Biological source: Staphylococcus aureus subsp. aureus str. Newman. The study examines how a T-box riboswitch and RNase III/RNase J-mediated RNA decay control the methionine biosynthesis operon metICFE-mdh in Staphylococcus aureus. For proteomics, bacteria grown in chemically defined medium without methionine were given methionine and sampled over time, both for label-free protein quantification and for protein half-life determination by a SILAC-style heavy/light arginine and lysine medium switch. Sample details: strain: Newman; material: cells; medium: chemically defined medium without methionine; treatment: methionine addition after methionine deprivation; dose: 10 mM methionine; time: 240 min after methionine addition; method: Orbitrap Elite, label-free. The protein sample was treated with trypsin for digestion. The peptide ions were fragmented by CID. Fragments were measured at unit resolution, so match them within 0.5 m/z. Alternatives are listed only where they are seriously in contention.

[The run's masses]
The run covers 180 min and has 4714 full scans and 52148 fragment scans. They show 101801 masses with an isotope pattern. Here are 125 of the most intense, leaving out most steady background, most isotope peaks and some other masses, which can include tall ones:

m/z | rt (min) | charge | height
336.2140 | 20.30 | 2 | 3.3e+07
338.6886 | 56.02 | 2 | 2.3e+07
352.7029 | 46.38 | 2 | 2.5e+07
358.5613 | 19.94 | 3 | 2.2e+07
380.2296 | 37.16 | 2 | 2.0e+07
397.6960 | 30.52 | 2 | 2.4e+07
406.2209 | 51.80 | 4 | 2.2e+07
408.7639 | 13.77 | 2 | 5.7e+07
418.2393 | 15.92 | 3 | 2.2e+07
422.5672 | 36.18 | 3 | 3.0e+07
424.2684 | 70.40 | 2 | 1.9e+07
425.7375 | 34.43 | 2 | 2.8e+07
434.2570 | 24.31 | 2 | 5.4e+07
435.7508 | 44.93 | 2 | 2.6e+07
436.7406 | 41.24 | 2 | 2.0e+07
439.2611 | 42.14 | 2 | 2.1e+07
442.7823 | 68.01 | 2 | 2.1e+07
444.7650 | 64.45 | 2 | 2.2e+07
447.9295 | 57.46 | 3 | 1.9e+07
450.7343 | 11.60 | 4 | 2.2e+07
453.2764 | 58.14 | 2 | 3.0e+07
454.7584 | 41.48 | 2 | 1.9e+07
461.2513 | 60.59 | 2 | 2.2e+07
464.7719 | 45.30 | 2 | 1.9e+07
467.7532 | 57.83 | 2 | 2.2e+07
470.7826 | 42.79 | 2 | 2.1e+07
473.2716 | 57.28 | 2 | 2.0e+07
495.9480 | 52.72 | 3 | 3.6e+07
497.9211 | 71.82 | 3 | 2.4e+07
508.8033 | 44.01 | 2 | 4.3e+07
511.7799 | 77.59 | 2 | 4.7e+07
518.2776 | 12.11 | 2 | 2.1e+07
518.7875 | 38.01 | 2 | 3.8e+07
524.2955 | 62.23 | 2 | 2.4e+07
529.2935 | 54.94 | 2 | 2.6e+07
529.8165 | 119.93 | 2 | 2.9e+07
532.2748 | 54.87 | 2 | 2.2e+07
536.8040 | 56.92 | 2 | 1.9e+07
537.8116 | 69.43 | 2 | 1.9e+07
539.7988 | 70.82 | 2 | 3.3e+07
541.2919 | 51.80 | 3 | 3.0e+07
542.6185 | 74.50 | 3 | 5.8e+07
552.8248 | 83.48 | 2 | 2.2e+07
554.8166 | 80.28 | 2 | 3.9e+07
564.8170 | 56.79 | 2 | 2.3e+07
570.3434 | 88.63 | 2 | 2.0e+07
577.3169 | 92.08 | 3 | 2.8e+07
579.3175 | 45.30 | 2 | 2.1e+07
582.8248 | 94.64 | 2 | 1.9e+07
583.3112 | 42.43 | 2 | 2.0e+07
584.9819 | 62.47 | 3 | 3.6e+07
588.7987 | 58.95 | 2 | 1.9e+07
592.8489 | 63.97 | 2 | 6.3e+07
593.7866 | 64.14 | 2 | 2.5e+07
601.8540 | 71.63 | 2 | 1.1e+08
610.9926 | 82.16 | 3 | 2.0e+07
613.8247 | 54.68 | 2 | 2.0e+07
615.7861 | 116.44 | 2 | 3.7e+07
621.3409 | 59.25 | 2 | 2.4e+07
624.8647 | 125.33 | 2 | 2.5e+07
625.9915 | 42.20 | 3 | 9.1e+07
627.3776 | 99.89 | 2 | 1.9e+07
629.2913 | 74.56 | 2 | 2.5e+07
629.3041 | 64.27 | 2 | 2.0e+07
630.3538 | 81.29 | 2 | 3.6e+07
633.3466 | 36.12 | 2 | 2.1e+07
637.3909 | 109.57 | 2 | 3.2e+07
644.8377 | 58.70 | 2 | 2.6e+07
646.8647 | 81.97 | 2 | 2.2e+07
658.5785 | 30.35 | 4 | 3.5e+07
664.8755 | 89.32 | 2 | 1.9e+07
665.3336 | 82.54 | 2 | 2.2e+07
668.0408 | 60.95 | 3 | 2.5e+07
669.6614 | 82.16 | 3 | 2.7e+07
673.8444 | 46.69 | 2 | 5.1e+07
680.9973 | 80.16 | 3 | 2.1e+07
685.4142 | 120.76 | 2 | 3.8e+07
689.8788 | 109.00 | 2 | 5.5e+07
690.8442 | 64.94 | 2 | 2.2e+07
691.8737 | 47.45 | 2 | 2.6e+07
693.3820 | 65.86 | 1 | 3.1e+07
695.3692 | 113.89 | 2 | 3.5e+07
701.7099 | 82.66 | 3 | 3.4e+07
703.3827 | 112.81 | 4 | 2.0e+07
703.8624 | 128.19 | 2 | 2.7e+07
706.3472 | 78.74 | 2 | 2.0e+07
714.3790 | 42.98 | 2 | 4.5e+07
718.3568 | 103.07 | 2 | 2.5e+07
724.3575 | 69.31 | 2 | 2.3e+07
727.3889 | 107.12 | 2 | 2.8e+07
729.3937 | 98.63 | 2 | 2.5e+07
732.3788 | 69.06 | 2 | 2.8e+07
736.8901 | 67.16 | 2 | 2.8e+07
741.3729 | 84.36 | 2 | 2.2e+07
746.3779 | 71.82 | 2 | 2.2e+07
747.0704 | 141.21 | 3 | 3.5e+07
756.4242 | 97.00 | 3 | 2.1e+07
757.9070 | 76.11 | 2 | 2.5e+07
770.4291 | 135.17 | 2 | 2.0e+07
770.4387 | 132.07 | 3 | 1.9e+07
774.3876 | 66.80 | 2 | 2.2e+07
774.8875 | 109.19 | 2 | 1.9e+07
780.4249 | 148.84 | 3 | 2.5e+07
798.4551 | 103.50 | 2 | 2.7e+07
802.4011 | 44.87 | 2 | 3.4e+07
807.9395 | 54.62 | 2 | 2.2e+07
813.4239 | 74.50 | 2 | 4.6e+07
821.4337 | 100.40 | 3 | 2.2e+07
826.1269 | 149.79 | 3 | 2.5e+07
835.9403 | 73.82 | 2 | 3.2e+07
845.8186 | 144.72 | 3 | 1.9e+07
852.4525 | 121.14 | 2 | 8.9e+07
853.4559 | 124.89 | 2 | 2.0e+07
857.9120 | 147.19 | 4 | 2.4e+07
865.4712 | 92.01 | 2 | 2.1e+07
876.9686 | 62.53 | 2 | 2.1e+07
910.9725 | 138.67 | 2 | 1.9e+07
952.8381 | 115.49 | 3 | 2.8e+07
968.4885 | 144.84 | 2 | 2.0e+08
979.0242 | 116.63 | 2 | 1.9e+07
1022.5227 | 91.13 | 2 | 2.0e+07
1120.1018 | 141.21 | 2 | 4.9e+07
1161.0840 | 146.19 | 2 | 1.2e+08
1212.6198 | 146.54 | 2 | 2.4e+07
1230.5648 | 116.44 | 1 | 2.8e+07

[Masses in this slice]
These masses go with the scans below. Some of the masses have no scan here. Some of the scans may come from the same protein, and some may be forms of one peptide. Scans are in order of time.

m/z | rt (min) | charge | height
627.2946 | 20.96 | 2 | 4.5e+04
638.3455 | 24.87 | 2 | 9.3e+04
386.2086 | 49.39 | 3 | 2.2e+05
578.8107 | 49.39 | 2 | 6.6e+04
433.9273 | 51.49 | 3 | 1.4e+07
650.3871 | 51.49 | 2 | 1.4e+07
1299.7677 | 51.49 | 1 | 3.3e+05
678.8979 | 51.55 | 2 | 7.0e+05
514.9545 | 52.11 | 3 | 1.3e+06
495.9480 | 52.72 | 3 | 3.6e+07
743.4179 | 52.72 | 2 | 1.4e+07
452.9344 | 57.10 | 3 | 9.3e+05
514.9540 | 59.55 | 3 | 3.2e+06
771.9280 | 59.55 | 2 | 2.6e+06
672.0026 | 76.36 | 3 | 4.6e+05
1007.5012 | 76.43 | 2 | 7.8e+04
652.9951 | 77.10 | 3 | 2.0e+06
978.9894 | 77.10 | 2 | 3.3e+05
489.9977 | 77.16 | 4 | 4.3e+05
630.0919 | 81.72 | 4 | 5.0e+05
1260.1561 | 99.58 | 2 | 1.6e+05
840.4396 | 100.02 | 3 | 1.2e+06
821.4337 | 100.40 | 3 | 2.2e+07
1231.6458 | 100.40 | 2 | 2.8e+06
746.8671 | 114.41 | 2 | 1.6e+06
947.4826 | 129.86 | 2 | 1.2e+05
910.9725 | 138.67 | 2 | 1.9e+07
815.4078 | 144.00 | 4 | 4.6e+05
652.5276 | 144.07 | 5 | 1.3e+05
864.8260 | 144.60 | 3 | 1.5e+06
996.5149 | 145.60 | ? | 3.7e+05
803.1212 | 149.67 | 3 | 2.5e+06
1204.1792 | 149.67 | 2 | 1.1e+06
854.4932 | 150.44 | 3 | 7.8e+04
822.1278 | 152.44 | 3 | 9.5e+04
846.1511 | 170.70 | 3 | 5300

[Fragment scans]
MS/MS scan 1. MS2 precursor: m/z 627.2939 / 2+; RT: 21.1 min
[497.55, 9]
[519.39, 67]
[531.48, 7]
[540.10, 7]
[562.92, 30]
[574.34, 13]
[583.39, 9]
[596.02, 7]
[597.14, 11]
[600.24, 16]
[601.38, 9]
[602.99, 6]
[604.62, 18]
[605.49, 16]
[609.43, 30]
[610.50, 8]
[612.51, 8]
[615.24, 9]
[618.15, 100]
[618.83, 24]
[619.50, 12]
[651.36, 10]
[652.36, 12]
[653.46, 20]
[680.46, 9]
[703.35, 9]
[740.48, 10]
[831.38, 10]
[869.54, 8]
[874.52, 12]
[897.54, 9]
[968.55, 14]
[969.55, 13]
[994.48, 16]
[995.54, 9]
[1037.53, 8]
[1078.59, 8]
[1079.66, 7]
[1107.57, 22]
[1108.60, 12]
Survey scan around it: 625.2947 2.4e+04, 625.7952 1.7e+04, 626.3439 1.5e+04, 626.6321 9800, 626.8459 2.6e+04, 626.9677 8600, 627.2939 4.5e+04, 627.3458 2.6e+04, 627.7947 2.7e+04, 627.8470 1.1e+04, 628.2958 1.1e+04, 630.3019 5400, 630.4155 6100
Matched peaks: 519.39 is y7²⁺; 574.34 is b4; 618.15 is precursor-H2O²⁺; 680.46 is y5; 703.35 is b5; 831.38 is b6; 874.52 is y6; 994.48 is b7; 995.54 is b7 iso1; 1037.53 is y7; 1107.57 is b8; 1108.60 is b8 iso1
Candidate: SEYH[Carbamidomethyl]EQYLK
Certainty: likely
Other contenders: -
Protein: 5-methyltetrahydropteroyltriglutamate--homocysteine methyltransferase (metE, A6QE38), if the peptide is right

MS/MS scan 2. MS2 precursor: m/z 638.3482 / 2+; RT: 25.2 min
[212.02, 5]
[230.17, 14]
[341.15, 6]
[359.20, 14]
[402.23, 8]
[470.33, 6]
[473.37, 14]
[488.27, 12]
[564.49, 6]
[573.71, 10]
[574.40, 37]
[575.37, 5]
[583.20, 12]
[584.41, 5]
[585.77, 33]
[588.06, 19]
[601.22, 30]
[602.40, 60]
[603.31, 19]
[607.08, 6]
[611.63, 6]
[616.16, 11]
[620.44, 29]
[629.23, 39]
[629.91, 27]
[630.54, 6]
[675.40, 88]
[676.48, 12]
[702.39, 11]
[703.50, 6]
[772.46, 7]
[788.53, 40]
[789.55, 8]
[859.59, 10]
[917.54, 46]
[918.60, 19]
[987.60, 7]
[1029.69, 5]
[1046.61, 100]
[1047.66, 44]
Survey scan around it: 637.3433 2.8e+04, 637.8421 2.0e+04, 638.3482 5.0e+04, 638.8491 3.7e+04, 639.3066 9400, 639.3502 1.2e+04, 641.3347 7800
Matched peaks: 212.02 is b2-H2O; 230.17 is b2; 341.15 is b3-H2O; 359.20 is b3; 402.23 is y3; 470.33 is b4-H2O; 473.37 is y4; 488.27 is b4; 574.40 is y5; 575.37 is y5 iso1; 588.06 is y10²⁺; 601.22 is b5; 629.23 is precursor-H2O²⁺; 675.40 is y6; 676.48 is y6 iso1; 702.39 is b6; 703.50 is b6 iso1; 788.53 is y7; 789.55 is y7 iso1; 917.54 is y8; 918.60 is y8 iso1; 987.60 is b9; 1029.69 is y9-NH3; 1046.61 is y9; 1047.66 is y9 iso1
Candidate: TKEEITTAINR
Certainty: confident
Other contenders: -
Protein: 5-methyltetrahydropteroyltriglutamate--homocysteine methyltransferase (metE, A6QE38)

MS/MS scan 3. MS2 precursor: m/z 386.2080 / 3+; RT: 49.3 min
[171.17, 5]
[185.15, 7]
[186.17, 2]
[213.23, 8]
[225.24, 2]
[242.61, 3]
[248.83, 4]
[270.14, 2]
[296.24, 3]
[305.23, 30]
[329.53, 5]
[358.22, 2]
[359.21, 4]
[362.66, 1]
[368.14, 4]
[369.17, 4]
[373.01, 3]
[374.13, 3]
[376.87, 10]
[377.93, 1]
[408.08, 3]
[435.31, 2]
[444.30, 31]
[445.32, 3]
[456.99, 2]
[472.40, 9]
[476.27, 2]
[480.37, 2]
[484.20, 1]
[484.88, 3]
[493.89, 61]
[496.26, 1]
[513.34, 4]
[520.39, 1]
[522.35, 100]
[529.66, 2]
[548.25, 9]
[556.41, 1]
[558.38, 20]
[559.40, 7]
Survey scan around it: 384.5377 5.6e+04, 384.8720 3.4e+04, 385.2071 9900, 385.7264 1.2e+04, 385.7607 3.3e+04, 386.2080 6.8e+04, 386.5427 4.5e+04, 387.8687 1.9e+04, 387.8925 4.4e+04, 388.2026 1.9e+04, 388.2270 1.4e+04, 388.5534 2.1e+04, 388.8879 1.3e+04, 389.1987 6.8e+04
Matched peaks: 171.17 is b2; 305.23 is y5²⁺; 359.21 is y3; 444.30 is y7²⁺; 493.89 is y8²⁺; 522.35 is y9²⁺; 548.25 is b5
Candidate: LGVYDIHSPR
Certainty: confident
Other contenders: -
Protein: 5-methyltetrahydropteroyltriglutamate--homocysteine methyltransferase (metE, A6QE38)

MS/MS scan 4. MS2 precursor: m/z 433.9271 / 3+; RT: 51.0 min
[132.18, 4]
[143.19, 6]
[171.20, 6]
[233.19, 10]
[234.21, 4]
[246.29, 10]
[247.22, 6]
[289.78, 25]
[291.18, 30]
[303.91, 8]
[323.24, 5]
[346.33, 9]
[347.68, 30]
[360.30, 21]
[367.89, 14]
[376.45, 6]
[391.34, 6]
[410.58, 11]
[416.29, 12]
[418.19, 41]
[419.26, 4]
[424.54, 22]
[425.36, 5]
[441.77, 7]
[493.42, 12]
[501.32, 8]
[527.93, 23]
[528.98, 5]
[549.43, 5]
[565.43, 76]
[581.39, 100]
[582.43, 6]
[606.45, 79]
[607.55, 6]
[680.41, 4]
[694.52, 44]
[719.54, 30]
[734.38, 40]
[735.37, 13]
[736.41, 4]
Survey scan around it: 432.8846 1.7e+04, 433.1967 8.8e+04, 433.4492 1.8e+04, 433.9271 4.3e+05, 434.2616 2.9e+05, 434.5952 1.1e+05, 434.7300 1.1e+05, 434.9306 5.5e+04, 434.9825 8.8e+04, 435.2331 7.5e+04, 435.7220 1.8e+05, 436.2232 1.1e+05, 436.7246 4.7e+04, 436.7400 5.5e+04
Matched peaks: 143.19 is a2; 171.20 is b2; 246.29 is y2; 291.18 is y5²⁺; 303.91 is b6²⁺; 347.68 is y6²⁺; 360.30 is b7²⁺; 410.58 is y11³⁺; 418.19 is y4; 419.26 is y4 iso1; 441.77 is b8²⁺; 493.42 is b5; 501.32 is y9²⁺; 527.93 is b10²⁺; 565.43 is y10²⁺; 581.39 is y5; 582.43 is y5 iso1; 606.45 is b6; 607.55 is b6 iso1; 694.52 is y6; 719.54 is b7
Candidate: AVKPPIIYGDVK
Certainty: confident
Other contenders: -
Protein: 5-methyltetrahydropteroyltriglutamate--homocysteine methyltransferase (metE, A6QE38)

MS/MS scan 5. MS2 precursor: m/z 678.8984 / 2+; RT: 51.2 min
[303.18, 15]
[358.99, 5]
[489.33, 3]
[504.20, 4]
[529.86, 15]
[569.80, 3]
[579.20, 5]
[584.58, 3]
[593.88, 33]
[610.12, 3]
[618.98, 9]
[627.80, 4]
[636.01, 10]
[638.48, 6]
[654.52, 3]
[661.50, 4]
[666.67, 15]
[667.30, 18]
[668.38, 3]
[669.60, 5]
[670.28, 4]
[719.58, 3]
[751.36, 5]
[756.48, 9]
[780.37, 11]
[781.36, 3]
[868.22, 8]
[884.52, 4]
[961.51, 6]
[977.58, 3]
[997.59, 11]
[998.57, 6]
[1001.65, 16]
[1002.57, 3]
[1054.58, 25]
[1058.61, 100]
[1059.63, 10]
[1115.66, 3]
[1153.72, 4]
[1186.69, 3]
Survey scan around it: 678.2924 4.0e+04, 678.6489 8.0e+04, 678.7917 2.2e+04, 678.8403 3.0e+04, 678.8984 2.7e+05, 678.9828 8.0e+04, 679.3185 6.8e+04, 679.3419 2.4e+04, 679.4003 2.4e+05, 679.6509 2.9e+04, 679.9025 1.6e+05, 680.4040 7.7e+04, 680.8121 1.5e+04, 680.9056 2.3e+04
Matched peaks: no ion series assigned
Candidate: no confident match

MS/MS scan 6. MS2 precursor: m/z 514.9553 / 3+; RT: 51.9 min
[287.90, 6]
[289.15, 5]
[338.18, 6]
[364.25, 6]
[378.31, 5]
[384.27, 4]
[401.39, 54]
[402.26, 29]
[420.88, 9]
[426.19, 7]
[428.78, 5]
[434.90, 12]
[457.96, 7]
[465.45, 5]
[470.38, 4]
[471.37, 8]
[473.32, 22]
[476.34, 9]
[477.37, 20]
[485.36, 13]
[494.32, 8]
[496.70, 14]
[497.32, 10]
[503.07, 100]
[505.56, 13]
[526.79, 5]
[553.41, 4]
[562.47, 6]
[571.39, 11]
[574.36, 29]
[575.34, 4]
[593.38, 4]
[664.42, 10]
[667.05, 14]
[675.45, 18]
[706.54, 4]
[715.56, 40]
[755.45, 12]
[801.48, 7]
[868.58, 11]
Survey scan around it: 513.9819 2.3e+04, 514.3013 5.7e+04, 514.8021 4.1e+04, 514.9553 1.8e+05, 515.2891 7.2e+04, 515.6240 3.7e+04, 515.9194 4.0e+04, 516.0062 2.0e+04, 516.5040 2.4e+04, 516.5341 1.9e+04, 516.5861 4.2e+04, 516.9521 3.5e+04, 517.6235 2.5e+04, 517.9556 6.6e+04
Relative to scan 2, this peptide measures about 267.16 Da heavier. Shared peaks include scan 2's y3, y4, y5 and y6. Moved by the same mass: scan 2's b2 to 497.32 (b4 here), b4 to 755.45 (b6 here), b5 to 868.58 (b7 here).
Matched peaks: 338.18 is y6²⁺; 378.31 is b6²⁺; 384.27 is y3-H2O; 402.26 is y3; 434.90 is b7²⁺; 473.32 is y4; 476.34 is b8-H2O²⁺; 485.36 is b8²⁺; 497.32 is b4; 526.79 is b9-H2O²⁺; 562.47 is b10-H2O²⁺; 571.39 is b10²⁺; 574.36 is y5; 575.34 is y5 iso1; 667.05 is y11²⁺; 675.45 is y6; 706.54 is y12-H2O²⁺; 715.56 is y12²⁺; 755.45 is b6; 868.58 is b7
Candidate: IPTK[Carbamidomethyl]EEITTAINR
Certainty: possible
Other contenders: IPTKEE[Carbamidomethyl]ITTAINR - unlikely; IPTKE[Carbamidomethyl]EITTAINR - unlikely
Protein: 5-methyltetrahydropteroyltriglutamate--homocysteine methyltransferase (metE, A6QE38), if the peptide is right

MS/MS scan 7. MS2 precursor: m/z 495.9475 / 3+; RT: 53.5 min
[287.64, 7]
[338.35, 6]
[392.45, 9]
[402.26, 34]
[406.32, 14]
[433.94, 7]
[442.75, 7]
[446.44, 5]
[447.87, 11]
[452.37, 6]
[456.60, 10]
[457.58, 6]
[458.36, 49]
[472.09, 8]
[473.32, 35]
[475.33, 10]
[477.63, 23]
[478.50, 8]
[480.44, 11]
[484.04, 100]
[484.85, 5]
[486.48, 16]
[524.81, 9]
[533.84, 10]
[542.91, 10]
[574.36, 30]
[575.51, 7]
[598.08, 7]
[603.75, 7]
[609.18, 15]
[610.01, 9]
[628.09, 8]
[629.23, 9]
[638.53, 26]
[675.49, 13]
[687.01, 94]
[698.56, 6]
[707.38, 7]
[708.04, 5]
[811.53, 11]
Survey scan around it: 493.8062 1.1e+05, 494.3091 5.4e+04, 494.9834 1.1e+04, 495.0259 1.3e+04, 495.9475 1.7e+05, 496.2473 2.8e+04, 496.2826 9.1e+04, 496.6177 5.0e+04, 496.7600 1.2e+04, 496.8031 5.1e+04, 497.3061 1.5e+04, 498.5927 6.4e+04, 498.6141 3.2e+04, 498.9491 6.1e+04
Compared with scan 2, the neutral mass is about 210.14 Da heavier. Shared peaks include that scan's y3, y4, y5 and y6. Shifted by that mass: that scan's b5 to 811.53 (b7 here).
Matched peaks: 287.64 is y5²⁺; 338.35 is y6²⁺; 392.45 is y10³⁺; 402.26 is y3; 406.32 is b7²⁺; 447.87 is b8-H2O²⁺; 458.36 is y12³⁺; 473.32 is y4; 533.84 is b10-H2O²⁺; 542.91 is b10²⁺; 574.36 is y5; 575.51 is y5 iso1; 638.53 is y11²⁺; 675.49 is y6; 687.01 is y12²⁺; 811.53 is b7
Candidate: IPTKEEITTAINR
Certainty: confident
Other contenders: -
Protein: 5-methyltetrahydropteroyltriglutamate--homocysteine methyltransferase (metE, A6QE38)

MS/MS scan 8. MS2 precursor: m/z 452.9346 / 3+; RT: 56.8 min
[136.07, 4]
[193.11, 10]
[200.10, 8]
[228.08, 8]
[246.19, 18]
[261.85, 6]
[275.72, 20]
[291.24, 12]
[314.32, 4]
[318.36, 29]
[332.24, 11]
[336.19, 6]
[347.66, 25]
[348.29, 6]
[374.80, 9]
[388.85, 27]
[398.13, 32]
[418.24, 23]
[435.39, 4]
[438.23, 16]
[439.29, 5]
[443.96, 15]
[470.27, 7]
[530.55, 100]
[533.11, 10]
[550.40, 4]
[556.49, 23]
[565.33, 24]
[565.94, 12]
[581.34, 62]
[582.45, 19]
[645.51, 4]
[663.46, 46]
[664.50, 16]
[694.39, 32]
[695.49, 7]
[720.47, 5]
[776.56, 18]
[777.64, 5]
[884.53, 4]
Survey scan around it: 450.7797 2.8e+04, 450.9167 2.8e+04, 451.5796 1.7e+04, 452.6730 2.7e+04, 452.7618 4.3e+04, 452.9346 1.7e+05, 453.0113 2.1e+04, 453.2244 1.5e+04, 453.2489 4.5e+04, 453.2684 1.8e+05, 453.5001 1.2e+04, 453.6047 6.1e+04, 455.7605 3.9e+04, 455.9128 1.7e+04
Relative to scan 4, this peptide measures about 57.02 Da heavier. Shared peaks include scan 4's y2, y4, y5, y5²⁺, y6, y6²⁺ and y10²⁺. Shifted by that mass, divided by the ion's charge: that scan's b2 to 228.08, b5 to 550.40, b6 to 663.46, b6²⁺ to 332.24, b7 to 776.56.
Matched peaks: 136.07 is imm. Y; 200.10 is a2; 228.08 is b2; 246.19 is y2; 275.72 is b5²⁺; 291.24 is y5²⁺; 332.24 is b6²⁺; 347.66 is y6²⁺; 388.85 is b7²⁺; 418.24 is y4; 435.39 is b4-H2O; 443.96 is y8-H2O²⁺; 470.27 is b8²⁺; 550.40 is b5; 556.49 is b10²⁺ or y10-H2O²⁺; 565.33 is y10²⁺; 581.34 is y5; 582.45 is y5 iso1; 645.51 is b6-H2O; 663.46 is b6; 664.50 is b6 iso1; 694.39 is y6; 695.49 is y6 iso1; 776.56 is b7; 777.64 is b7 iso1
Candidate: [Carbamidomethyl]-AVKPPIIYGDVK
Certainty: likely
Other contenders: -
Protein: 5-methyltetrahydropteroyltriglutamate--homocysteine methyltransferase (metE, A6QE38), if the peptide is right

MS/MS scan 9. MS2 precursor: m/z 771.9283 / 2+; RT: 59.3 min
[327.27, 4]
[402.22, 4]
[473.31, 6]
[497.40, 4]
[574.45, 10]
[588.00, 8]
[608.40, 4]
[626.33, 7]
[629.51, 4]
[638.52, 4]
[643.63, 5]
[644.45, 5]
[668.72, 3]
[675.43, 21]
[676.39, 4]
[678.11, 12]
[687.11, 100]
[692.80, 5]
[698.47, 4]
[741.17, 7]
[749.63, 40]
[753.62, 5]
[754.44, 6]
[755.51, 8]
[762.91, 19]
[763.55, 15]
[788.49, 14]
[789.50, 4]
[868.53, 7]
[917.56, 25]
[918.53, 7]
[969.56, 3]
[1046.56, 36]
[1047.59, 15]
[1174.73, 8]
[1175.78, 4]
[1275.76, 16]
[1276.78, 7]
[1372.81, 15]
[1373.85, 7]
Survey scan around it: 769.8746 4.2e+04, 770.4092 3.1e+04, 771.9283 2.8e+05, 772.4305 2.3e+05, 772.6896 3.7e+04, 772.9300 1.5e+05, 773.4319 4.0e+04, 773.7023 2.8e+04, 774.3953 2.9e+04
Against scan 7, this peptide measures about 57.02 Da heavier. Shared peaks include scan 7's y3, y4, y5, y6, y11²⁺ and y12²⁺. Shifted by that mass: scan 7's b7 to 868.53.
Matched peaks: 402.22 is y3; 473.31 is y4; 497.40 is b4; 574.45 is y5; 588.00 is y10²⁺; 608.40 is b5-H2O; 626.33 is b5; 629.51 is y11-H2O²⁺; 638.52 is y11²⁺; 675.43 is y6; 676.39 is y6 iso1; 678.11 is y12-H2O²⁺; 687.11 is y12²⁺; 755.51 is b6; 762.91 is precursor-H2O²⁺; 788.49 is y7; 789.50 is y7 iso1; 868.53 is b7; 917.56 is y8; 918.53 is y8 iso1; 969.56 is b8; 1046.56 is y9; 1047.59 is y9 iso1; 1174.73 is y10; 1175.78 is y10 iso1; 1275.76 is y11; 1276.78 is y11 iso1; 1372.81 is y12; 1373.85 is y12 iso1
Candidate: [Carbamidomethyl]-IPTKEEITTAINR
Certainty: probable
Other contenders: -
Protein: 5-methyltetrahydropteroyltriglutamate--homocysteine methyltransferase (metE, A6QE38)

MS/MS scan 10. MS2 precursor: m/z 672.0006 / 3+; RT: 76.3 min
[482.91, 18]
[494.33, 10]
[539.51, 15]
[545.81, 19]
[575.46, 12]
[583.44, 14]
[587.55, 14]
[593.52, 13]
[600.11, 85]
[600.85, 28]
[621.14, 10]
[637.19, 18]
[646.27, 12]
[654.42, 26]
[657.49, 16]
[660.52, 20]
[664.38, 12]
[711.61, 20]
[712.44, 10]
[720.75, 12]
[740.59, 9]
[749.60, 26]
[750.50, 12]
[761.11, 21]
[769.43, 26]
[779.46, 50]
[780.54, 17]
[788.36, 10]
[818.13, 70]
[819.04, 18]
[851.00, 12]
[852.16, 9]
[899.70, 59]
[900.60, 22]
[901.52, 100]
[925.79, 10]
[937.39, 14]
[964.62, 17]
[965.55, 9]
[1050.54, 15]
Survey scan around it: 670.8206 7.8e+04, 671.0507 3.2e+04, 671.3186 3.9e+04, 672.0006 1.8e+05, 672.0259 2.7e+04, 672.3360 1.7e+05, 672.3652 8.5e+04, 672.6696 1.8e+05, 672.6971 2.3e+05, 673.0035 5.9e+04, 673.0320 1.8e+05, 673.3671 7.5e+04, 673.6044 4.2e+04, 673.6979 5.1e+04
Matched peaks: 482.91 is y8²⁺; 494.33 is y4; 539.51 is y9²⁺; 575.46 is y5-H2O; 593.52 is y5; 600.11 is y14³⁺; 621.14 is y10²⁺; 646.27 is b5; 664.38 is y6; 711.61 is b11²⁺; 749.60 is y12²⁺; 761.11 is b12²⁺; 779.46 is y7; 780.54 is y7 iso1; 818.13 is y13²⁺; 899.70 is y14²⁺; 937.39 is b7; 964.62 is y8; 965.55 is y8 iso1; 1050.54 is b8
Candidate: SEYHEQYLK[Carbamidomethyl]DAVLSFK
Certainty: probable
Other contenders: -
Protein: 5-methyltetrahydropteroyltriglutamate--homocysteine methyltransferase (metE, A6QE38)

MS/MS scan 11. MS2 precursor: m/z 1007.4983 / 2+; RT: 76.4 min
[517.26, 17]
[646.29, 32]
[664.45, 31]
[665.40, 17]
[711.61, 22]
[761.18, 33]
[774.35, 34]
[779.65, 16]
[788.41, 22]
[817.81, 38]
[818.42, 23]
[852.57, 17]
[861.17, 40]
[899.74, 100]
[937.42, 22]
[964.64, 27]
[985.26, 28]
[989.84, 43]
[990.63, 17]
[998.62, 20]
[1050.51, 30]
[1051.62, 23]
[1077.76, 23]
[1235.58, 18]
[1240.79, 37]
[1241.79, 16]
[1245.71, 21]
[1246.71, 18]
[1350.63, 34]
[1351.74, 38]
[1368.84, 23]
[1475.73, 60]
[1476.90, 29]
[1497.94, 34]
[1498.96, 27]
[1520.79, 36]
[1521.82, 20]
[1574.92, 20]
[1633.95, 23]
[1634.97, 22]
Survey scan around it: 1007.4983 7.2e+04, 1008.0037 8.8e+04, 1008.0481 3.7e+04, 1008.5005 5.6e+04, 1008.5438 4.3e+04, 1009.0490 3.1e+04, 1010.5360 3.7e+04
Same neutral mass as scan 10, in a different charge state and at about the same time. Recurring here: scan 10's b7, b8, b11²⁺, b12²⁺, y6, y7, y8 and y14²⁺.
Matched peaks: 517.26 is b4; 646.29 is b5; 664.45 is y6; 665.40 is y6 iso1; 711.61 is b11²⁺; 761.18 is b12²⁺; 774.35 is b6; 779.65 is y7; 817.81 is b13²⁺ or y13²⁺; 861.17 is b14²⁺; 899.74 is y14²⁺; 937.42 is b7; 964.64 is y8; 998.62 is precursor-H2O²⁺; 1050.51 is b8; 1051.62 is b8 iso1; 1077.76 is y9; 1235.58 is b9; 1240.79 is y10; 1241.79 is y10 iso1; 1350.63 is b10; 1368.84 is y11; 1497.94 is y12; 1498.96 is y12 iso1; 1520.79 is b12; 1521.82 is b12 iso1; 1633.95 is b13; 1634.97 is y13
Candidate: SEYHEQYLK[Carbamidomethyl]DAVLSFK
Certainty: probable
Other contenders: -
Protein: 5-methyltetrahydropteroyltriglutamate--homocysteine methyltransferase (metE, A6QE38)

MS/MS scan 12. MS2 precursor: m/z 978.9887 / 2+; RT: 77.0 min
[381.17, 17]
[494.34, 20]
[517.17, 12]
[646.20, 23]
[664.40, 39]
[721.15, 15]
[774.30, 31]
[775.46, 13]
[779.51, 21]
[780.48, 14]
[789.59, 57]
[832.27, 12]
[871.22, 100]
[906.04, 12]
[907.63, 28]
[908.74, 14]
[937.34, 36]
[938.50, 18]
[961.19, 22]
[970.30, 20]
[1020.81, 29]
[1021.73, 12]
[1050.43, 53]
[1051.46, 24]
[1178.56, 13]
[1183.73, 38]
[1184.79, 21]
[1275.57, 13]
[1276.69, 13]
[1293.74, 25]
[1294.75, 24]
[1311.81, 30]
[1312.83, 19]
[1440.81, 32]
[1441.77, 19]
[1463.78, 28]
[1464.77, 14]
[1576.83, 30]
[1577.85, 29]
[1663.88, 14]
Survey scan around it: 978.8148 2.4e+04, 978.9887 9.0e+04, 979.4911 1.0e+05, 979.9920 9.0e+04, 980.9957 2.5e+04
Against scan 10, the neutral mass is about 57.02 Da lighter. The peaks in common include scan 10's b5, b7, b8, y4, y6 and y7. Shifted by that mass, divided by the ion's charge: that scan's y8 to 907.63, y12²⁺ to 721.15, y13²⁺ to 789.59, y14²⁺ to 871.22.
Matched peaks: 381.17 is y3; 494.34 is y4; 517.17 is b4; 646.20 is b5; 664.40 is y6; 721.15 is y12²⁺; 774.30 is b6; 775.46 is b6 iso1; 779.51 is y7; 789.59 is y13²⁺; 871.22 is y14²⁺; 906.04 is b15²⁺; 907.63 is y8; 908.74 is y8 iso1; 937.34 is b7; 938.50 is b7 iso1; 970.30 is precursor-H2O²⁺; 1020.81 is y9; 1021.73 is y9 iso1; 1050.43 is b8; 1051.46 is b8 iso1; 1178.56 is b9; 1183.73 is y10; 1184.79 is y10 iso1; 1275.57 is b10-H2O; 1276.69 is b10-NH3; 1293.74 is y11-H2O or b10; 1311.81 is y11; 1312.83 is y11 iso1; 1440.81 is y12; 1441.77 is y12 iso1; 1463.78 is b12; 1464.77 is b12 iso1; 1576.83 is b13; 1577.85 is y13; 1663.88 is b14
Candidate: SEYHEQYLKDAVLSFK
Certainty: confident
Other contenders: -
Protein: 5-methyltetrahydropteroyltriglutamate--homocysteine methyltransferase (metE, A6QE38)

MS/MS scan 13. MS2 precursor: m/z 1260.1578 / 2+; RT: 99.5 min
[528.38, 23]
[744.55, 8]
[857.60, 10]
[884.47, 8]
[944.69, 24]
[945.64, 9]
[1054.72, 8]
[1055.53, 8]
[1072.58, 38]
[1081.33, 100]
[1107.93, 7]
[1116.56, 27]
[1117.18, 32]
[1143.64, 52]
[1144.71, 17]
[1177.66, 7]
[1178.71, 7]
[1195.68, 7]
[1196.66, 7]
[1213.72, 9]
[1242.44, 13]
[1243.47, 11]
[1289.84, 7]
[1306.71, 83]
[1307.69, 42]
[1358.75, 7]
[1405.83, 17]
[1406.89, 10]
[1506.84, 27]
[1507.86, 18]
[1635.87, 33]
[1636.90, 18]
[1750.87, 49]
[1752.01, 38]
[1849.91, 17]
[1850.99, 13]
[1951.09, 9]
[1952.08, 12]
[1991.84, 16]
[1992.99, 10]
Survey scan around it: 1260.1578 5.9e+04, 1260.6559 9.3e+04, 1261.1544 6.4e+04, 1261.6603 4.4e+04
Matched peaks: 528.38 is y4; 744.55 is y6; 857.60 is y7; 884.47 is b8; 944.69 is y8; 945.64 is y8 iso1; 1054.72 is y9-H2O; 1055.53 is y9-NH3; 1072.58 is y9; 1081.33 is y19²⁺; 1116.56 is y20²⁺; 1143.64 is y10; 1144.71 is y10 iso1; 1195.68 is b11-H2O; 1213.72 is b11; 1289.84 is y11-NH3; 1306.71 is y11; 1307.69 is y11 iso1; 1358.75 is b12-H2O; 1405.83 is y12; 1406.89 is y12 iso1; 1506.84 is y13; 1507.86 is y13 iso1; 1635.87 is y14; 1636.90 is y14 iso1; 1750.87 is y15; 1752.01 is y15 iso1; 1849.91 is y16; 1850.99 is y16 iso1; 1951.09 is y17; 1952.08 is y17 iso1; 1991.84 is b18; 1992.99 is b18 iso1
Candidate: WTAPLTVDETVYAQSLTDK[Carbamidomethyl]PVK
Certainty: likely
Other contenders: WTAPLTVDETVYAQSLTDKPVK[Carbamidomethyl] - unlikely
Protein: 5-methyltetrahydropteroyltriglutamate--homocysteine methyltransferase (metE, A6QE38), if the peptide is right

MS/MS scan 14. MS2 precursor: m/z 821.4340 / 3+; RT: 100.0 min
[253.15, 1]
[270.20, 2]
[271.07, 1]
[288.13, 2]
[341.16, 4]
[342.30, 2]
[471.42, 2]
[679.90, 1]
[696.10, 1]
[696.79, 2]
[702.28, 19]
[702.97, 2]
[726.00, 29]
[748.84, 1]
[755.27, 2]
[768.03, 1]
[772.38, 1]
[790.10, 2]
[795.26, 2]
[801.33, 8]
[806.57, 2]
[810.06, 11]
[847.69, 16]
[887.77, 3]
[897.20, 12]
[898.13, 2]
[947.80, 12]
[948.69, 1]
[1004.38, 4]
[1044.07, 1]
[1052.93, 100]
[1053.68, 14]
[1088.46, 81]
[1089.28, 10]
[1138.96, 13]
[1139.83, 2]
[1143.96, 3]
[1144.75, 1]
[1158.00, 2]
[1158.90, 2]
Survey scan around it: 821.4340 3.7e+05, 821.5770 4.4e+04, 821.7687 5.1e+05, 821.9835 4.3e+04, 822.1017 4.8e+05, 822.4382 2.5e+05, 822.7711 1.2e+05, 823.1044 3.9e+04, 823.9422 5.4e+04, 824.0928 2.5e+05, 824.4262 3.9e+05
Matched peaks: 288.13 is b2; 341.16 is b3-H2O; 471.42 is y4; 702.28 is y19³⁺; 847.69 is y15²⁺; 887.77 is y8; 897.20 is y16²⁺; 947.80 is y17²⁺; 1004.38 is y18²⁺; 1052.93 is y19²⁺; 1088.46 is y20²⁺; 1138.96 is y21²⁺
Candidate: WTAPLTVDETVYAQSLTDKPVK
Certainty: confident
Other contenders: -
Protein: 5-methyltetrahydropteroyltriglutamate--homocysteine methyltransferase (metE, A6QE38)

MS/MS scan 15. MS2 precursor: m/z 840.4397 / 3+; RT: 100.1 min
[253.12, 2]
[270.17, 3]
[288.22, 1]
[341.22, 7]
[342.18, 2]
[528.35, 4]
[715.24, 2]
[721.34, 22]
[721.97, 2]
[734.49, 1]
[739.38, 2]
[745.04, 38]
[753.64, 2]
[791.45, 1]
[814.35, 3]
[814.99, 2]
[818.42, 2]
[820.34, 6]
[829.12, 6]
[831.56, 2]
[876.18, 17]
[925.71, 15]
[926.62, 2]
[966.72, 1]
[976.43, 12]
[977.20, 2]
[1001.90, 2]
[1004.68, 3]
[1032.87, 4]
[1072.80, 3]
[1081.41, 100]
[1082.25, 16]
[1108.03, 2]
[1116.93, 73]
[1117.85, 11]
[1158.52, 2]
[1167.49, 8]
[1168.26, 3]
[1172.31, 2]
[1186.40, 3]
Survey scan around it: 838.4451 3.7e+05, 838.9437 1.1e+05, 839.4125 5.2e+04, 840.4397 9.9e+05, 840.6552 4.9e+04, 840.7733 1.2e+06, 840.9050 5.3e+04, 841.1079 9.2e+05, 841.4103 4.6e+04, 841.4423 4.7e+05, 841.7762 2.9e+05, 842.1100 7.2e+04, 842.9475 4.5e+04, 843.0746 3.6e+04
Compared with scan 14, the neutral mass is about 57.02 Da heavier. The peaks in common include that scan's b2. Moved by the same mass, divided by the ion's charge: scan 14's y4 to 528.35, y15²⁺ to 876.18, y16²⁺ to 925.71, y17²⁺ to 976.43, y18²⁺ to 1032.87.
Matched peaks: 270.17 is b2-H2O; 288.22 is b2; 341.22 is b3-H2O; 528.35 is y4; 721.34 is y19³⁺; 745.04 is y20³⁺ or y13-H2O²⁺; 876.18 is y15²⁺; 925.71 is y16²⁺; 976.43 is y17²⁺; 1032.87 is y18²⁺; 1081.41 is y19²⁺; 1116.93 is y20²⁺; 1167.49 is y21²⁺
Candidate: WTAPLTVDETVYAQSLTDK[Carbamidomethyl]PVK
Certainty: possible
Other contenders: WTAPLTVDETVYAQSLTDKPVK[Carbamidomethyl] - unlikely
Protein: 5-methyltetrahydropteroyltriglutamate--homocysteine methyltransferase (metE, A6QE38), if the peptide is right

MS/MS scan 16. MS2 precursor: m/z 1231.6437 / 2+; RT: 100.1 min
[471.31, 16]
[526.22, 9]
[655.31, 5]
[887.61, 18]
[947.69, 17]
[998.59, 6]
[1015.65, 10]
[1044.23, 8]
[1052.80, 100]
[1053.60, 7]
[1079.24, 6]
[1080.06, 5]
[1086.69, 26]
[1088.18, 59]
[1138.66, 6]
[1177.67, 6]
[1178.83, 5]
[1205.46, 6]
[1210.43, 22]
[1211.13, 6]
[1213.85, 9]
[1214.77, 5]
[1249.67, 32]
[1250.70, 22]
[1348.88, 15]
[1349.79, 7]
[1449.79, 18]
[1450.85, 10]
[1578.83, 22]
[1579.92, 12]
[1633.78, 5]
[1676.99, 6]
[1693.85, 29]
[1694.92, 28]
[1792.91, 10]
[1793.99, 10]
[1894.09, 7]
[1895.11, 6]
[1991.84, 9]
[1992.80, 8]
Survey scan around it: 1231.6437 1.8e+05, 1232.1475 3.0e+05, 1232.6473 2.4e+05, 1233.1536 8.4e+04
Same neutral mass as scan 14, in a different charge state and at about the same time. The peaks in common include that scan's y4, y8, y17²⁺, y19²⁺, y20²⁺ and y21²⁺.
Matched peaks: 471.31 is y4; 887.61 is y8; 947.69 is y17²⁺; 998.59 is y9-NH3; 1015.65 is y9; 1052.80 is y19²⁺; 1079.24 is y20-H2O²⁺; 1086.69 is y10; 1088.18 is y20²⁺; 1138.66 is y21²⁺; 1213.85 is b11; 1214.77 is b11 iso1; 1249.67 is y11; 1250.70 is y11 iso1; 1348.88 is y12; 1349.79 is y12 iso1; 1449.79 is y13; 1450.85 is y13 iso1; 1578.83 is y14; 1579.92 is y14 iso1; 1676.99 is y15-NH3; 1693.85 is y15; 1694.92 is y15 iso1; 1792.91 is y16; 1793.99 is y16 iso1; 1894.09 is y17; 1895.11 is y17 iso1; 1991.84 is b18; 1992.80 is b18 iso1
Candidate: WTAPLTVDETVYAQSLTDKPVK
Certainty: confident
Other contenders: -
Protein: 5-methyltetrahydropteroyltriglutamate--homocysteine methyltransferase (metE, A6QE38)

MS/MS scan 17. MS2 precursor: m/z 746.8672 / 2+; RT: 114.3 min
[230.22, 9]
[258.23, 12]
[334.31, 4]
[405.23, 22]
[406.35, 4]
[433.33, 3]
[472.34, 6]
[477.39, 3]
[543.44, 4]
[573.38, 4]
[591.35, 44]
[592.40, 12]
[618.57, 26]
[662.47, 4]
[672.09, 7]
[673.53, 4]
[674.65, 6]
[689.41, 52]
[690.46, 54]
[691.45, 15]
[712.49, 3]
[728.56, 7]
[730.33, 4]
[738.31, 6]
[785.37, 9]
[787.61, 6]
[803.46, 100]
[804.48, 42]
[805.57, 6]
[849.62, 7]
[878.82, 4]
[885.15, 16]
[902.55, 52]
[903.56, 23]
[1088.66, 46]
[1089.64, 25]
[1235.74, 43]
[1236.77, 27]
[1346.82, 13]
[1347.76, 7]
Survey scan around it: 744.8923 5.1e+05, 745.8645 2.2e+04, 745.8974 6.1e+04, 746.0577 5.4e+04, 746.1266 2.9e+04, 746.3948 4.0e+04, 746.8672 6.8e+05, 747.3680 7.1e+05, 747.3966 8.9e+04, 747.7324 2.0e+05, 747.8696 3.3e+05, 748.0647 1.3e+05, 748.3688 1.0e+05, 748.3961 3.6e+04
Matched peaks: 230.22 is a2; 258.23 is b2; 405.23 is b3; 406.35 is b3 iso1; 477.39 is y4; 573.38 is b4-H2O; 591.35 is b4; 592.40 is y5; 618.57 is y10²⁺; 662.47 is a5; 689.41 is y6; 690.46 is b5; 691.45 is b5 iso1; 785.37 is y7-H2O; 787.61 is b6-NH3; 803.46 is y7; 902.55 is y8; 903.56 is y8 iso1; 1088.66 is y9; 1089.64 is y9 iso1; 1235.74 is y10; 1236.77 is y10 iso1; 1346.82 is b11; 1347.76 is b11 iso1
Candidate: [Carbamidomethyl]-SLFWVNPDC[Carbamidomethyl]GLK
Certainty: probable
Other contenders: -
Protein: 5-methyltetrahydropteroyltriglutamate--homocysteine methyltransferase (metE, A6QE38)

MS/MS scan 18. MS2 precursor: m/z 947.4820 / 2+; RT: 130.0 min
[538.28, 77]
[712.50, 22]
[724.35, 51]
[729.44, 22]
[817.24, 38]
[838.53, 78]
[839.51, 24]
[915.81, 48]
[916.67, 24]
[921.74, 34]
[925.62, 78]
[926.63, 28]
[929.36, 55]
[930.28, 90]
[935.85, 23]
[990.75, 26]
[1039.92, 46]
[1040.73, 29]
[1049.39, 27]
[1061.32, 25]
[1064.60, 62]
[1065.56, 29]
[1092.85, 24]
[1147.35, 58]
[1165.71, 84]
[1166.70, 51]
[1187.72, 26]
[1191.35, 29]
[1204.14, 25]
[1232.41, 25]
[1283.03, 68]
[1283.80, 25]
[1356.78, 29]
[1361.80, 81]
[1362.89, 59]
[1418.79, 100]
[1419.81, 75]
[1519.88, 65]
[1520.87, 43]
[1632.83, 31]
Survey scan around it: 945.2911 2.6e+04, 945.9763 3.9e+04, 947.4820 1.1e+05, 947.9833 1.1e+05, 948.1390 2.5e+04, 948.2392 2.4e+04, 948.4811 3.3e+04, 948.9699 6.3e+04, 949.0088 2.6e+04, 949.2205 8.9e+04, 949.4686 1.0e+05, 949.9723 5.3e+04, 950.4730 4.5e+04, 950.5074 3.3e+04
Matched peaks: 538.28 is y4; 724.35 is y5; 729.44 is b7; 817.24 is y14²⁺; 838.53 is y6; 839.51 is y6 iso1; 1064.60 is y8; 1065.56 is y8 iso1; 1165.71 is y9; 1166.70 is y9 iso1; 1356.78 is b12; 1361.80 is y11; 1362.89 is y11 iso1; 1418.79 is y12; 1419.81 is y12 iso1; 1519.88 is y13; 1520.87 is y13 iso1; 1632.83 is y14
Candidate: [Carbamidomethyl]-GM[Oxidation]LTGPVTILNWSFER
Certainty: likely
Other contenders: -
Protein: 5-methyltetrahydropteroyltriglutamate--homocysteine methyltransferase (metE, A6QE38), if the peptide is right

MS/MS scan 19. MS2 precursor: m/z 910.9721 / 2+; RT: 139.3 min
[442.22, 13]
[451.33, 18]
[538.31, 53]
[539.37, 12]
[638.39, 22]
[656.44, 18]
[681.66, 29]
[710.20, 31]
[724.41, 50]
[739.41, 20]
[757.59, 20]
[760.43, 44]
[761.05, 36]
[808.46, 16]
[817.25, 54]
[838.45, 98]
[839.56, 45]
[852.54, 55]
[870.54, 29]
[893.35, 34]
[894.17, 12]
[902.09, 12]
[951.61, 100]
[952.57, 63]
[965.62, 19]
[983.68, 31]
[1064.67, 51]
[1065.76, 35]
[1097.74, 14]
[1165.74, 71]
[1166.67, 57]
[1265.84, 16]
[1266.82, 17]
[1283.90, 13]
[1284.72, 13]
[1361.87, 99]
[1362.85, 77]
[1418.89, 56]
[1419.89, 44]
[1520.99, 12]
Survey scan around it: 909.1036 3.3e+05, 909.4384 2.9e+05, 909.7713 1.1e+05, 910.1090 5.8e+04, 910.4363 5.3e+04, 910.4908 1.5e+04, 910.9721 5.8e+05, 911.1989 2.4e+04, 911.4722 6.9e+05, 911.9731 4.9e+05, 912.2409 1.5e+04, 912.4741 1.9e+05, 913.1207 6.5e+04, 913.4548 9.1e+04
Matched peaks: 442.22 is b5-H2O; 451.33 is y3; 538.31 is y4; 638.39 is b7-H2O; 656.44 is b7; 681.66 is y11²⁺; 710.20 is y12²⁺; 724.41 is y5; 739.41 is b8-H2O; 757.59 is b8; 760.43 is y13²⁺; 817.25 is y14²⁺; 838.45 is y6; 839.56 is y6 iso1; 852.54 is b9-H2O; 870.54 is b9; 902.09 is precursor-H2O²⁺; 951.61 is y7; 952.57 is y7 iso1; 965.62 is b10-H2O; 983.68 is b10; 1064.67 is y8; 1065.76 is y8 iso1; 1097.74 is b11; 1165.74 is y9; 1166.67 is y9 iso1; 1265.84 is b12-H2O; 1266.82 is b12-NH3; 1283.90 is b12; 1361.87 is y11; 1362.85 is y11 iso1; 1418.89 is y12; 1419.89 is y12 iso1
Candidate: GMLTGPVTILNWSFER
Certainty: confident
Other contenders: -
Protein: 5-methyltetrahydropteroyltriglutamate--homocysteine methyltransferase (metE, A6QE38)

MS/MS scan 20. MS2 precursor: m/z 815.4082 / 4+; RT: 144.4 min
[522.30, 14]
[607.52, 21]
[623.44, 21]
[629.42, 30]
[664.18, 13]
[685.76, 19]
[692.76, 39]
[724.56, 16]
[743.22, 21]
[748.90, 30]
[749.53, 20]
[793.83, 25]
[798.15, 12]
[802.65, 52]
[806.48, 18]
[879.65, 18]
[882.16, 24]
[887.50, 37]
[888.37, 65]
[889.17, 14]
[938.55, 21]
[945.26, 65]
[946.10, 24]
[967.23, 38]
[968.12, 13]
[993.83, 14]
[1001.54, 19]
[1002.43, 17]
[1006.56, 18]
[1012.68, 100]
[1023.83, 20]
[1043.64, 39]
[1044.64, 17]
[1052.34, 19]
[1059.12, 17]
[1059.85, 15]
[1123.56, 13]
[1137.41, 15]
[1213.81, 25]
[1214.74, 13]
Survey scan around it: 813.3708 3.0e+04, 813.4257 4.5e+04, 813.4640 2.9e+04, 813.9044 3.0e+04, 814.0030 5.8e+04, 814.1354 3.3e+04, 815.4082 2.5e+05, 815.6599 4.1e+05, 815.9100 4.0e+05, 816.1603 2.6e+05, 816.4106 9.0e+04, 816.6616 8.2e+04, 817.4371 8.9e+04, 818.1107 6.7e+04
Matched peaks: 607.52 is y11²⁺; 623.44 is b6; 629.42 is b11²⁺; 664.18 is y12²⁺; 692.76 is y13²⁺; 724.56 is y6; 743.22 is b13²⁺; 748.90 is y14²⁺; 806.48 is y15²⁺; 882.16 is b15²⁺; 887.50 is y7; 888.37 is y16²⁺; 938.55 is b16²⁺; 945.26 is y17²⁺; 967.23 is b17²⁺; 1001.54 is y18²⁺; 1023.83 is b18²⁺; 1043.64 is y9; 1044.64 is y9 iso1; 1052.34 is b19²⁺; 1059.12 is y19²⁺; 1123.56 is y20²⁺; 1137.41 is b21²⁺; 1213.81 is y11; 1214.74 is y11 iso1
Candidate: SHGDLIKDFEDINYDLGIGLGVYDIHSPR
Certainty: confident
Other contenders: -
Protein: 5-methyltetrahydropteroyltriglutamate--homocysteine methyltransferase (metE, A6QE38)

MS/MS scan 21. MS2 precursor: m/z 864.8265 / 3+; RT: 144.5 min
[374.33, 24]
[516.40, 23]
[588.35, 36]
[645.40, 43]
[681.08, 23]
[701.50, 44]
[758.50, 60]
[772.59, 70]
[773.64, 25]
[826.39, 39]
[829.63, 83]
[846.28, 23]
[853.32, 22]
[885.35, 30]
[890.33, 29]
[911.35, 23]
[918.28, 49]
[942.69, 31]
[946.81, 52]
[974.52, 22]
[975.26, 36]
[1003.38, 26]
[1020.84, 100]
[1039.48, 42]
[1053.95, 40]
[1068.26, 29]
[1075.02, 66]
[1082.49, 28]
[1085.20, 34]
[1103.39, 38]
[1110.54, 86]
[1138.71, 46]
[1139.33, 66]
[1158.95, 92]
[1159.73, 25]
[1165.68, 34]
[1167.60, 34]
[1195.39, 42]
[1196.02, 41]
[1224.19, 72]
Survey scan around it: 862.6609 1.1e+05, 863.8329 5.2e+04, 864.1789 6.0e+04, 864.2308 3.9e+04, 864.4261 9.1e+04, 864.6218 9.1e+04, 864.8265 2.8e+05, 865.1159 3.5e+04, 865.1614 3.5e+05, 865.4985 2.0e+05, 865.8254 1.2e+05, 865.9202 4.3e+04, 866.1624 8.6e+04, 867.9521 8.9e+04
Matched peaks: no ion series assigned
Candidate: none found

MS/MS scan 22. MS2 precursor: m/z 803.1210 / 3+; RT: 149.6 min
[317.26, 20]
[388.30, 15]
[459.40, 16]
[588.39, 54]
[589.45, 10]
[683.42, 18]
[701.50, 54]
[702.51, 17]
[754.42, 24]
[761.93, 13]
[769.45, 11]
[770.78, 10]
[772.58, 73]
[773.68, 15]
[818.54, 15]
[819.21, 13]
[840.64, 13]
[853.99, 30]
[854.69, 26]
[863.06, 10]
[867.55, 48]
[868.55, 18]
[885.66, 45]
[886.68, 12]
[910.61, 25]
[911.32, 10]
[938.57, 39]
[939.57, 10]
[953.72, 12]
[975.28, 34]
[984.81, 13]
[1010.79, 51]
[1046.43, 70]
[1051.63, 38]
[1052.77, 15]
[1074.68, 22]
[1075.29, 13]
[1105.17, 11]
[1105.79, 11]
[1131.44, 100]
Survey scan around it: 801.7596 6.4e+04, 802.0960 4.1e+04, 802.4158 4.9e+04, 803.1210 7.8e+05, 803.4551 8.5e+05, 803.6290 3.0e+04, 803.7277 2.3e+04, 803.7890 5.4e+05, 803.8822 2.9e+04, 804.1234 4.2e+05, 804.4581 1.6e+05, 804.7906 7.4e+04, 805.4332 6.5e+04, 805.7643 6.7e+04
Matched peaks: 317.26 is y3; 388.30 is y4; 459.40 is y5; 588.39 is y6; 589.45 is y6 iso1; 683.42 is b6; 701.50 is y7; 702.51 is y7 iso1; 754.42 is b7; 761.93 is b14²⁺; 772.58 is y8; 773.68 is y8 iso1; 818.54 is b15²⁺ or y16-H2O²⁺; 853.99 is b16²⁺; 863.06 is y17²⁺; 867.55 is b8; 885.66 is y9; 886.68 is y9 iso1; 938.57 is b9; 939.57 is b9 iso1; 975.28 is b18²⁺; 1010.79 is b19²⁺; 1046.43 is b20²⁺; 1051.63 is b10; 1052.77 is b10 iso1; 1074.68 is b21²⁺; 1105.17 is y21²⁺; 1131.44 is b22²⁺
Candidate: VVQDQIALAINEEVLALEAAGIK
Certainty: confident
Other contenders: -
Protein: 5-methyltetrahydropteroyltriglutamate--homocysteine methyltransferase (metE, A6QE38)

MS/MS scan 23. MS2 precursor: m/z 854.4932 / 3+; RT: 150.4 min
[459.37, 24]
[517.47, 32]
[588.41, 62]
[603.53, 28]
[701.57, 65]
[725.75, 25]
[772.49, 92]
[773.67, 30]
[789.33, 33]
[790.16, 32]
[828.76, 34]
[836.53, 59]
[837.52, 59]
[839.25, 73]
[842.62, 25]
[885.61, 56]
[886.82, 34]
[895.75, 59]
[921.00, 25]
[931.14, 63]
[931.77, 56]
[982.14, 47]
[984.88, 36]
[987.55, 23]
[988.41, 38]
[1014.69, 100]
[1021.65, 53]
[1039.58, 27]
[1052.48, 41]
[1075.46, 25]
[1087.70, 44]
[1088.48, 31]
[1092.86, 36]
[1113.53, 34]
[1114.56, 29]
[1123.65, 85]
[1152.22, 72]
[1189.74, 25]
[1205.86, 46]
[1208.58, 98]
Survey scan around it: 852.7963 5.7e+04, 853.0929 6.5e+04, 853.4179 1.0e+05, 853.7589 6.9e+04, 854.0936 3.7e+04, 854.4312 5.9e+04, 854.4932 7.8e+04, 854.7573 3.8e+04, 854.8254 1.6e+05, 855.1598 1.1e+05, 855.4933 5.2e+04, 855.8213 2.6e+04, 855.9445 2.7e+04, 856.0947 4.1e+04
Matched peaks: 459.37 is y5; 588.41 is y6; 603.53 is b11²⁺; 701.57 is y7; 772.49 is y8; 773.67 is y8 iso1; 789.33 is b14²⁺; 839.25 is b15²⁺; 885.61 is y9; 895.75 is b16²⁺; 931.14 is b17²⁺; 984.88 is y10; 987.55 is b18²⁺; 1021.65 is b9; 1052.48 is b19²⁺; 1087.70 is b20²⁺; 1092.86 is b10; 1113.53 is y11; 1114.56 is y11 iso1; 1205.86 is b11; 1208.58 is b23²⁺
Candidate: [Delta:H(2)C(2)]-KVVQDQIALAINEEVLALEAAGIK
Certainty: possible
Other contenders: -
Protein: 5-methyltetrahydropteroyltriglutamate--homocysteine methyltransferase (metE, A6QE38), if the peptide is right

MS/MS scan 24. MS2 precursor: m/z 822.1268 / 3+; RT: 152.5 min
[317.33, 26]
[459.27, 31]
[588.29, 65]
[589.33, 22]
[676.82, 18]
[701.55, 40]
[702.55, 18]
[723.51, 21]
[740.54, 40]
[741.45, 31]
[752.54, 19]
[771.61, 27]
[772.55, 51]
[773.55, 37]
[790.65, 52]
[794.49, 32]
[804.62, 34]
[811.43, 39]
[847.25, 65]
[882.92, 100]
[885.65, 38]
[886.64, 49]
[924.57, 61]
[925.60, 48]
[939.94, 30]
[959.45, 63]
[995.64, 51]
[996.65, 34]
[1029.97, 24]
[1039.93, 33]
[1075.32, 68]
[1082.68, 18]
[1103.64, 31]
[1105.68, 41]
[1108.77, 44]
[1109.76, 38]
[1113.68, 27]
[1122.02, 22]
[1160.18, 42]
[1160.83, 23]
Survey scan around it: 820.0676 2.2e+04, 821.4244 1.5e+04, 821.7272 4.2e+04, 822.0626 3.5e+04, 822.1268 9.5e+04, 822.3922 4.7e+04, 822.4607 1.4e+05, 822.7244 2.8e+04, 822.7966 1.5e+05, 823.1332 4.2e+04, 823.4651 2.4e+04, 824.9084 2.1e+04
Against scan 22, this peptide measures about 57.02 Da heavier. Shared peaks include scan 22's y3, y5, y6, y7, y8 and y9. Shifted by that mass: scan 22's b6 to 740.54, b7 to 811.43, b8 to 924.57, b9 to 995.64, b10 to 1108.77.
Matched peaks: 317.33 is y3; 459.27 is y5; 588.29 is y6; 589.33 is y6 iso1; 676.82 is b12²⁺; 701.55 is y7; 702.55 is y7 iso1; 723.51 is b6-NH3; 740.54 is b6; 772.55 is y8; 790.65 is b14²⁺; 794.49 is b7-NH3; 811.43 is b7; 847.25 is b15²⁺; 882.92 is b16²⁺; 885.65 is y9; 924.57 is b8; 995.64 is b9; 996.65 is b9 iso1; 1108.77 is b10; 1109.76 is b10 iso1; 1113.68 is y11
Candidate: [Carbamidomethyl]-VVQDQIALAINEEVLALEAAGIK
Certainty: likely
Other contenders: -
Protein: 5-methyltetrahydropteroyltriglutamate--homocysteine methyltransferase (metE, A6QE38), if the peptide is right

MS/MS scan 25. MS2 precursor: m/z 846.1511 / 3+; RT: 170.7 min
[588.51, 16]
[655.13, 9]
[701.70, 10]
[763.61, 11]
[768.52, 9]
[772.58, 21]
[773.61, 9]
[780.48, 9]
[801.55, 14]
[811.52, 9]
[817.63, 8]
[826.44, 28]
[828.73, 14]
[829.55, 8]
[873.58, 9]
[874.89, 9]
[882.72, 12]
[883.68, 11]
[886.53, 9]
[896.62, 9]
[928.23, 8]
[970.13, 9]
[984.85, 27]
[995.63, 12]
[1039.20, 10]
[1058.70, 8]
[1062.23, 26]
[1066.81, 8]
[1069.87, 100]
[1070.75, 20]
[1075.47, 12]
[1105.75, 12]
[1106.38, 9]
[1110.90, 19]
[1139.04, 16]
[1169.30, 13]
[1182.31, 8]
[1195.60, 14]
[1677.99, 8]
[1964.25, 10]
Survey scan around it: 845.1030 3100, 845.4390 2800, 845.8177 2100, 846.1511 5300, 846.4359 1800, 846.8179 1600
Against scan 22, the neutral mass is about 129.09 Da heavier. Recurring here: scan 22's y6, y7 and y8. Shifted by that mass, divided by the ion's charge: that scan's b14²⁺ to 826.44 (b15²⁺ here), b19²⁺ to 1075.47 (b20²⁺ here), b20²⁺ to 1110.90 (b21²⁺ here).
Matched peaks: 588.51 is y6; 701.70 is y7; 772.58 is y8; 773.61 is y8 iso1; 811.52 is b7; 817.63 is b15-H2O²⁺; 826.44 is b15²⁺; 882.72 is b8; 984.85 is y10; 995.63 is b9; 1066.81 is b10; 1075.47 is b20²⁺; 1105.75 is y21²⁺; 1110.90 is b21²⁺
Candidate: KVVQDQIALAIN[Deamidated]EEVLALEAAGIK
Certainty: likely
Other contenders: KVVQDQIALAINEEVLALEAAGIK via the M+1 peak - unlikely
Protein: 5-methyltetrahydropteroyltriglutamate--homocysteine methyltransferase (metE, A6QE38)

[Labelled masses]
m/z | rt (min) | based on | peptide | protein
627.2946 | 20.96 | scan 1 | SEYH[Carbamidomethyl]EQYLK (uncertain) | metE, if the peptide is right
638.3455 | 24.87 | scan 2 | TKEEITTAINR | metE
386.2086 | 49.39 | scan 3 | LGVYDIHSPR | metE
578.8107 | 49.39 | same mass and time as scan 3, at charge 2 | LGVYDIHSPR | metE
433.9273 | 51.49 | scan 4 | AVKPPIIYGDVK | metE
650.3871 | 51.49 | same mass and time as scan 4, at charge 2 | AVKPPIIYGDVK | metE
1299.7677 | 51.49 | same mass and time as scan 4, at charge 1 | AVKPPIIYGDVK | metE
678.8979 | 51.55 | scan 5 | unknown | -
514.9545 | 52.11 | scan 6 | IPTK[Carbamidomethyl]EEITTAINR (uncertain) | metE, if the peptide is right
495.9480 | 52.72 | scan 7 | IPTKEEITTAINR | metE
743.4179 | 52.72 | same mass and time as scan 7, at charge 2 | IPTKEEITTAINR | metE
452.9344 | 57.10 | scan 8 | [Carbamidomethyl]-AVKPPIIYGDVK (uncertain) | metE, if the peptide is right
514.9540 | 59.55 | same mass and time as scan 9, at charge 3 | [Carbamidomethyl]-IPTKEEITTAINR | metE
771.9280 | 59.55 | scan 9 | [Carbamidomethyl]-IPTKEEITTAINR | metE
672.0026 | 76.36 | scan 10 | SEYHEQYLK[Carbamidomethyl]DAVLSFK | metE
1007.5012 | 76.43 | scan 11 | SEYHEQYLK[Carbamidomethyl]DAVLSFK | metE
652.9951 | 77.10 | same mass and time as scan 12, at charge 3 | SEYHEQYLKDAVLSFK | metE
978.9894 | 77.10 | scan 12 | SEYHEQYLKDAVLSFK | metE
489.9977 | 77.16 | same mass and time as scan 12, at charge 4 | SEYHEQYLKDAVLSFK | metE
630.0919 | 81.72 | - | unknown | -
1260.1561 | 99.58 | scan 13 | WTAPLTVDETVYAQSLTDK[Carbamidomethyl]PVK (uncertain) | metE, if the peptide is right
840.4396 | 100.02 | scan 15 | WTAPLTVDETVYAQSLTDK[Carbamidomethyl]PVK (uncertain) | metE, if the peptide is right
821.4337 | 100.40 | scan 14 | WTAPLTVDETVYAQSLTDKPVK | metE
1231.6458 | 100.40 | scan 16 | WTAPLTVDETVYAQSLTDKPVK | metE
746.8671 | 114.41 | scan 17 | [Carbamidomethyl]-SLFWVNPDC[Carbamidomethyl]GLK | metE
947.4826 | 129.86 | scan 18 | [Carbamidomethyl]-GM[Oxidation]LTGPVTILNWSFER (uncertain) | metE, if the peptide is right
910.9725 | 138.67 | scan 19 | GMLTGPVTILNWSFER | metE
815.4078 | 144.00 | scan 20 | SHGDLIKDFEDINYDLGIGLGVYDIHSPR | metE
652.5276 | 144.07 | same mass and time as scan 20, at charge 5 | SHGDLIKDFEDINYDLGIGLGVYDIHSPR | metE
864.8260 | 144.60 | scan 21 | unknown | -
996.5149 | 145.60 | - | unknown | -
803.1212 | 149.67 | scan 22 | VVQDQIALAINEEVLALEAAGIK | metE
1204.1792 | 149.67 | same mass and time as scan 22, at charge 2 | VVQDQIALAINEEVLALEAAGIK | metE
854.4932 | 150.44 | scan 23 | [Delta:H(2)C(2)]-KVVQDQIALAINEEVLALEAAGIK (only a guess) | metE, if the peptide is right
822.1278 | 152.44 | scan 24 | [Carbamidomethyl]-VVQDQIALAINEEVLALEAAGIK (uncertain) | metE, if the peptide is right
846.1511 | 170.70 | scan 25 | KVVQDQIALAIN[Deamidated]EEVLALEAAGIK (uncertain) | metE

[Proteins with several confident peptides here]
- Scans 2, 3, 4, 7, 9, 10, 11, 12, 14, 16, 17, 19, 20, 22 and 25: 11 peptides of 5-methyltetrahydropteroyltriglutamate--homocysteine methyltransferase (metE, A6QE38). These scans cover residues 505-554, 560-583, 600-615, 658-699 and 707-718 of its 742 residues. Scans 1, 6, 8, 13, 15, 18, 23 and 24 may belong here too.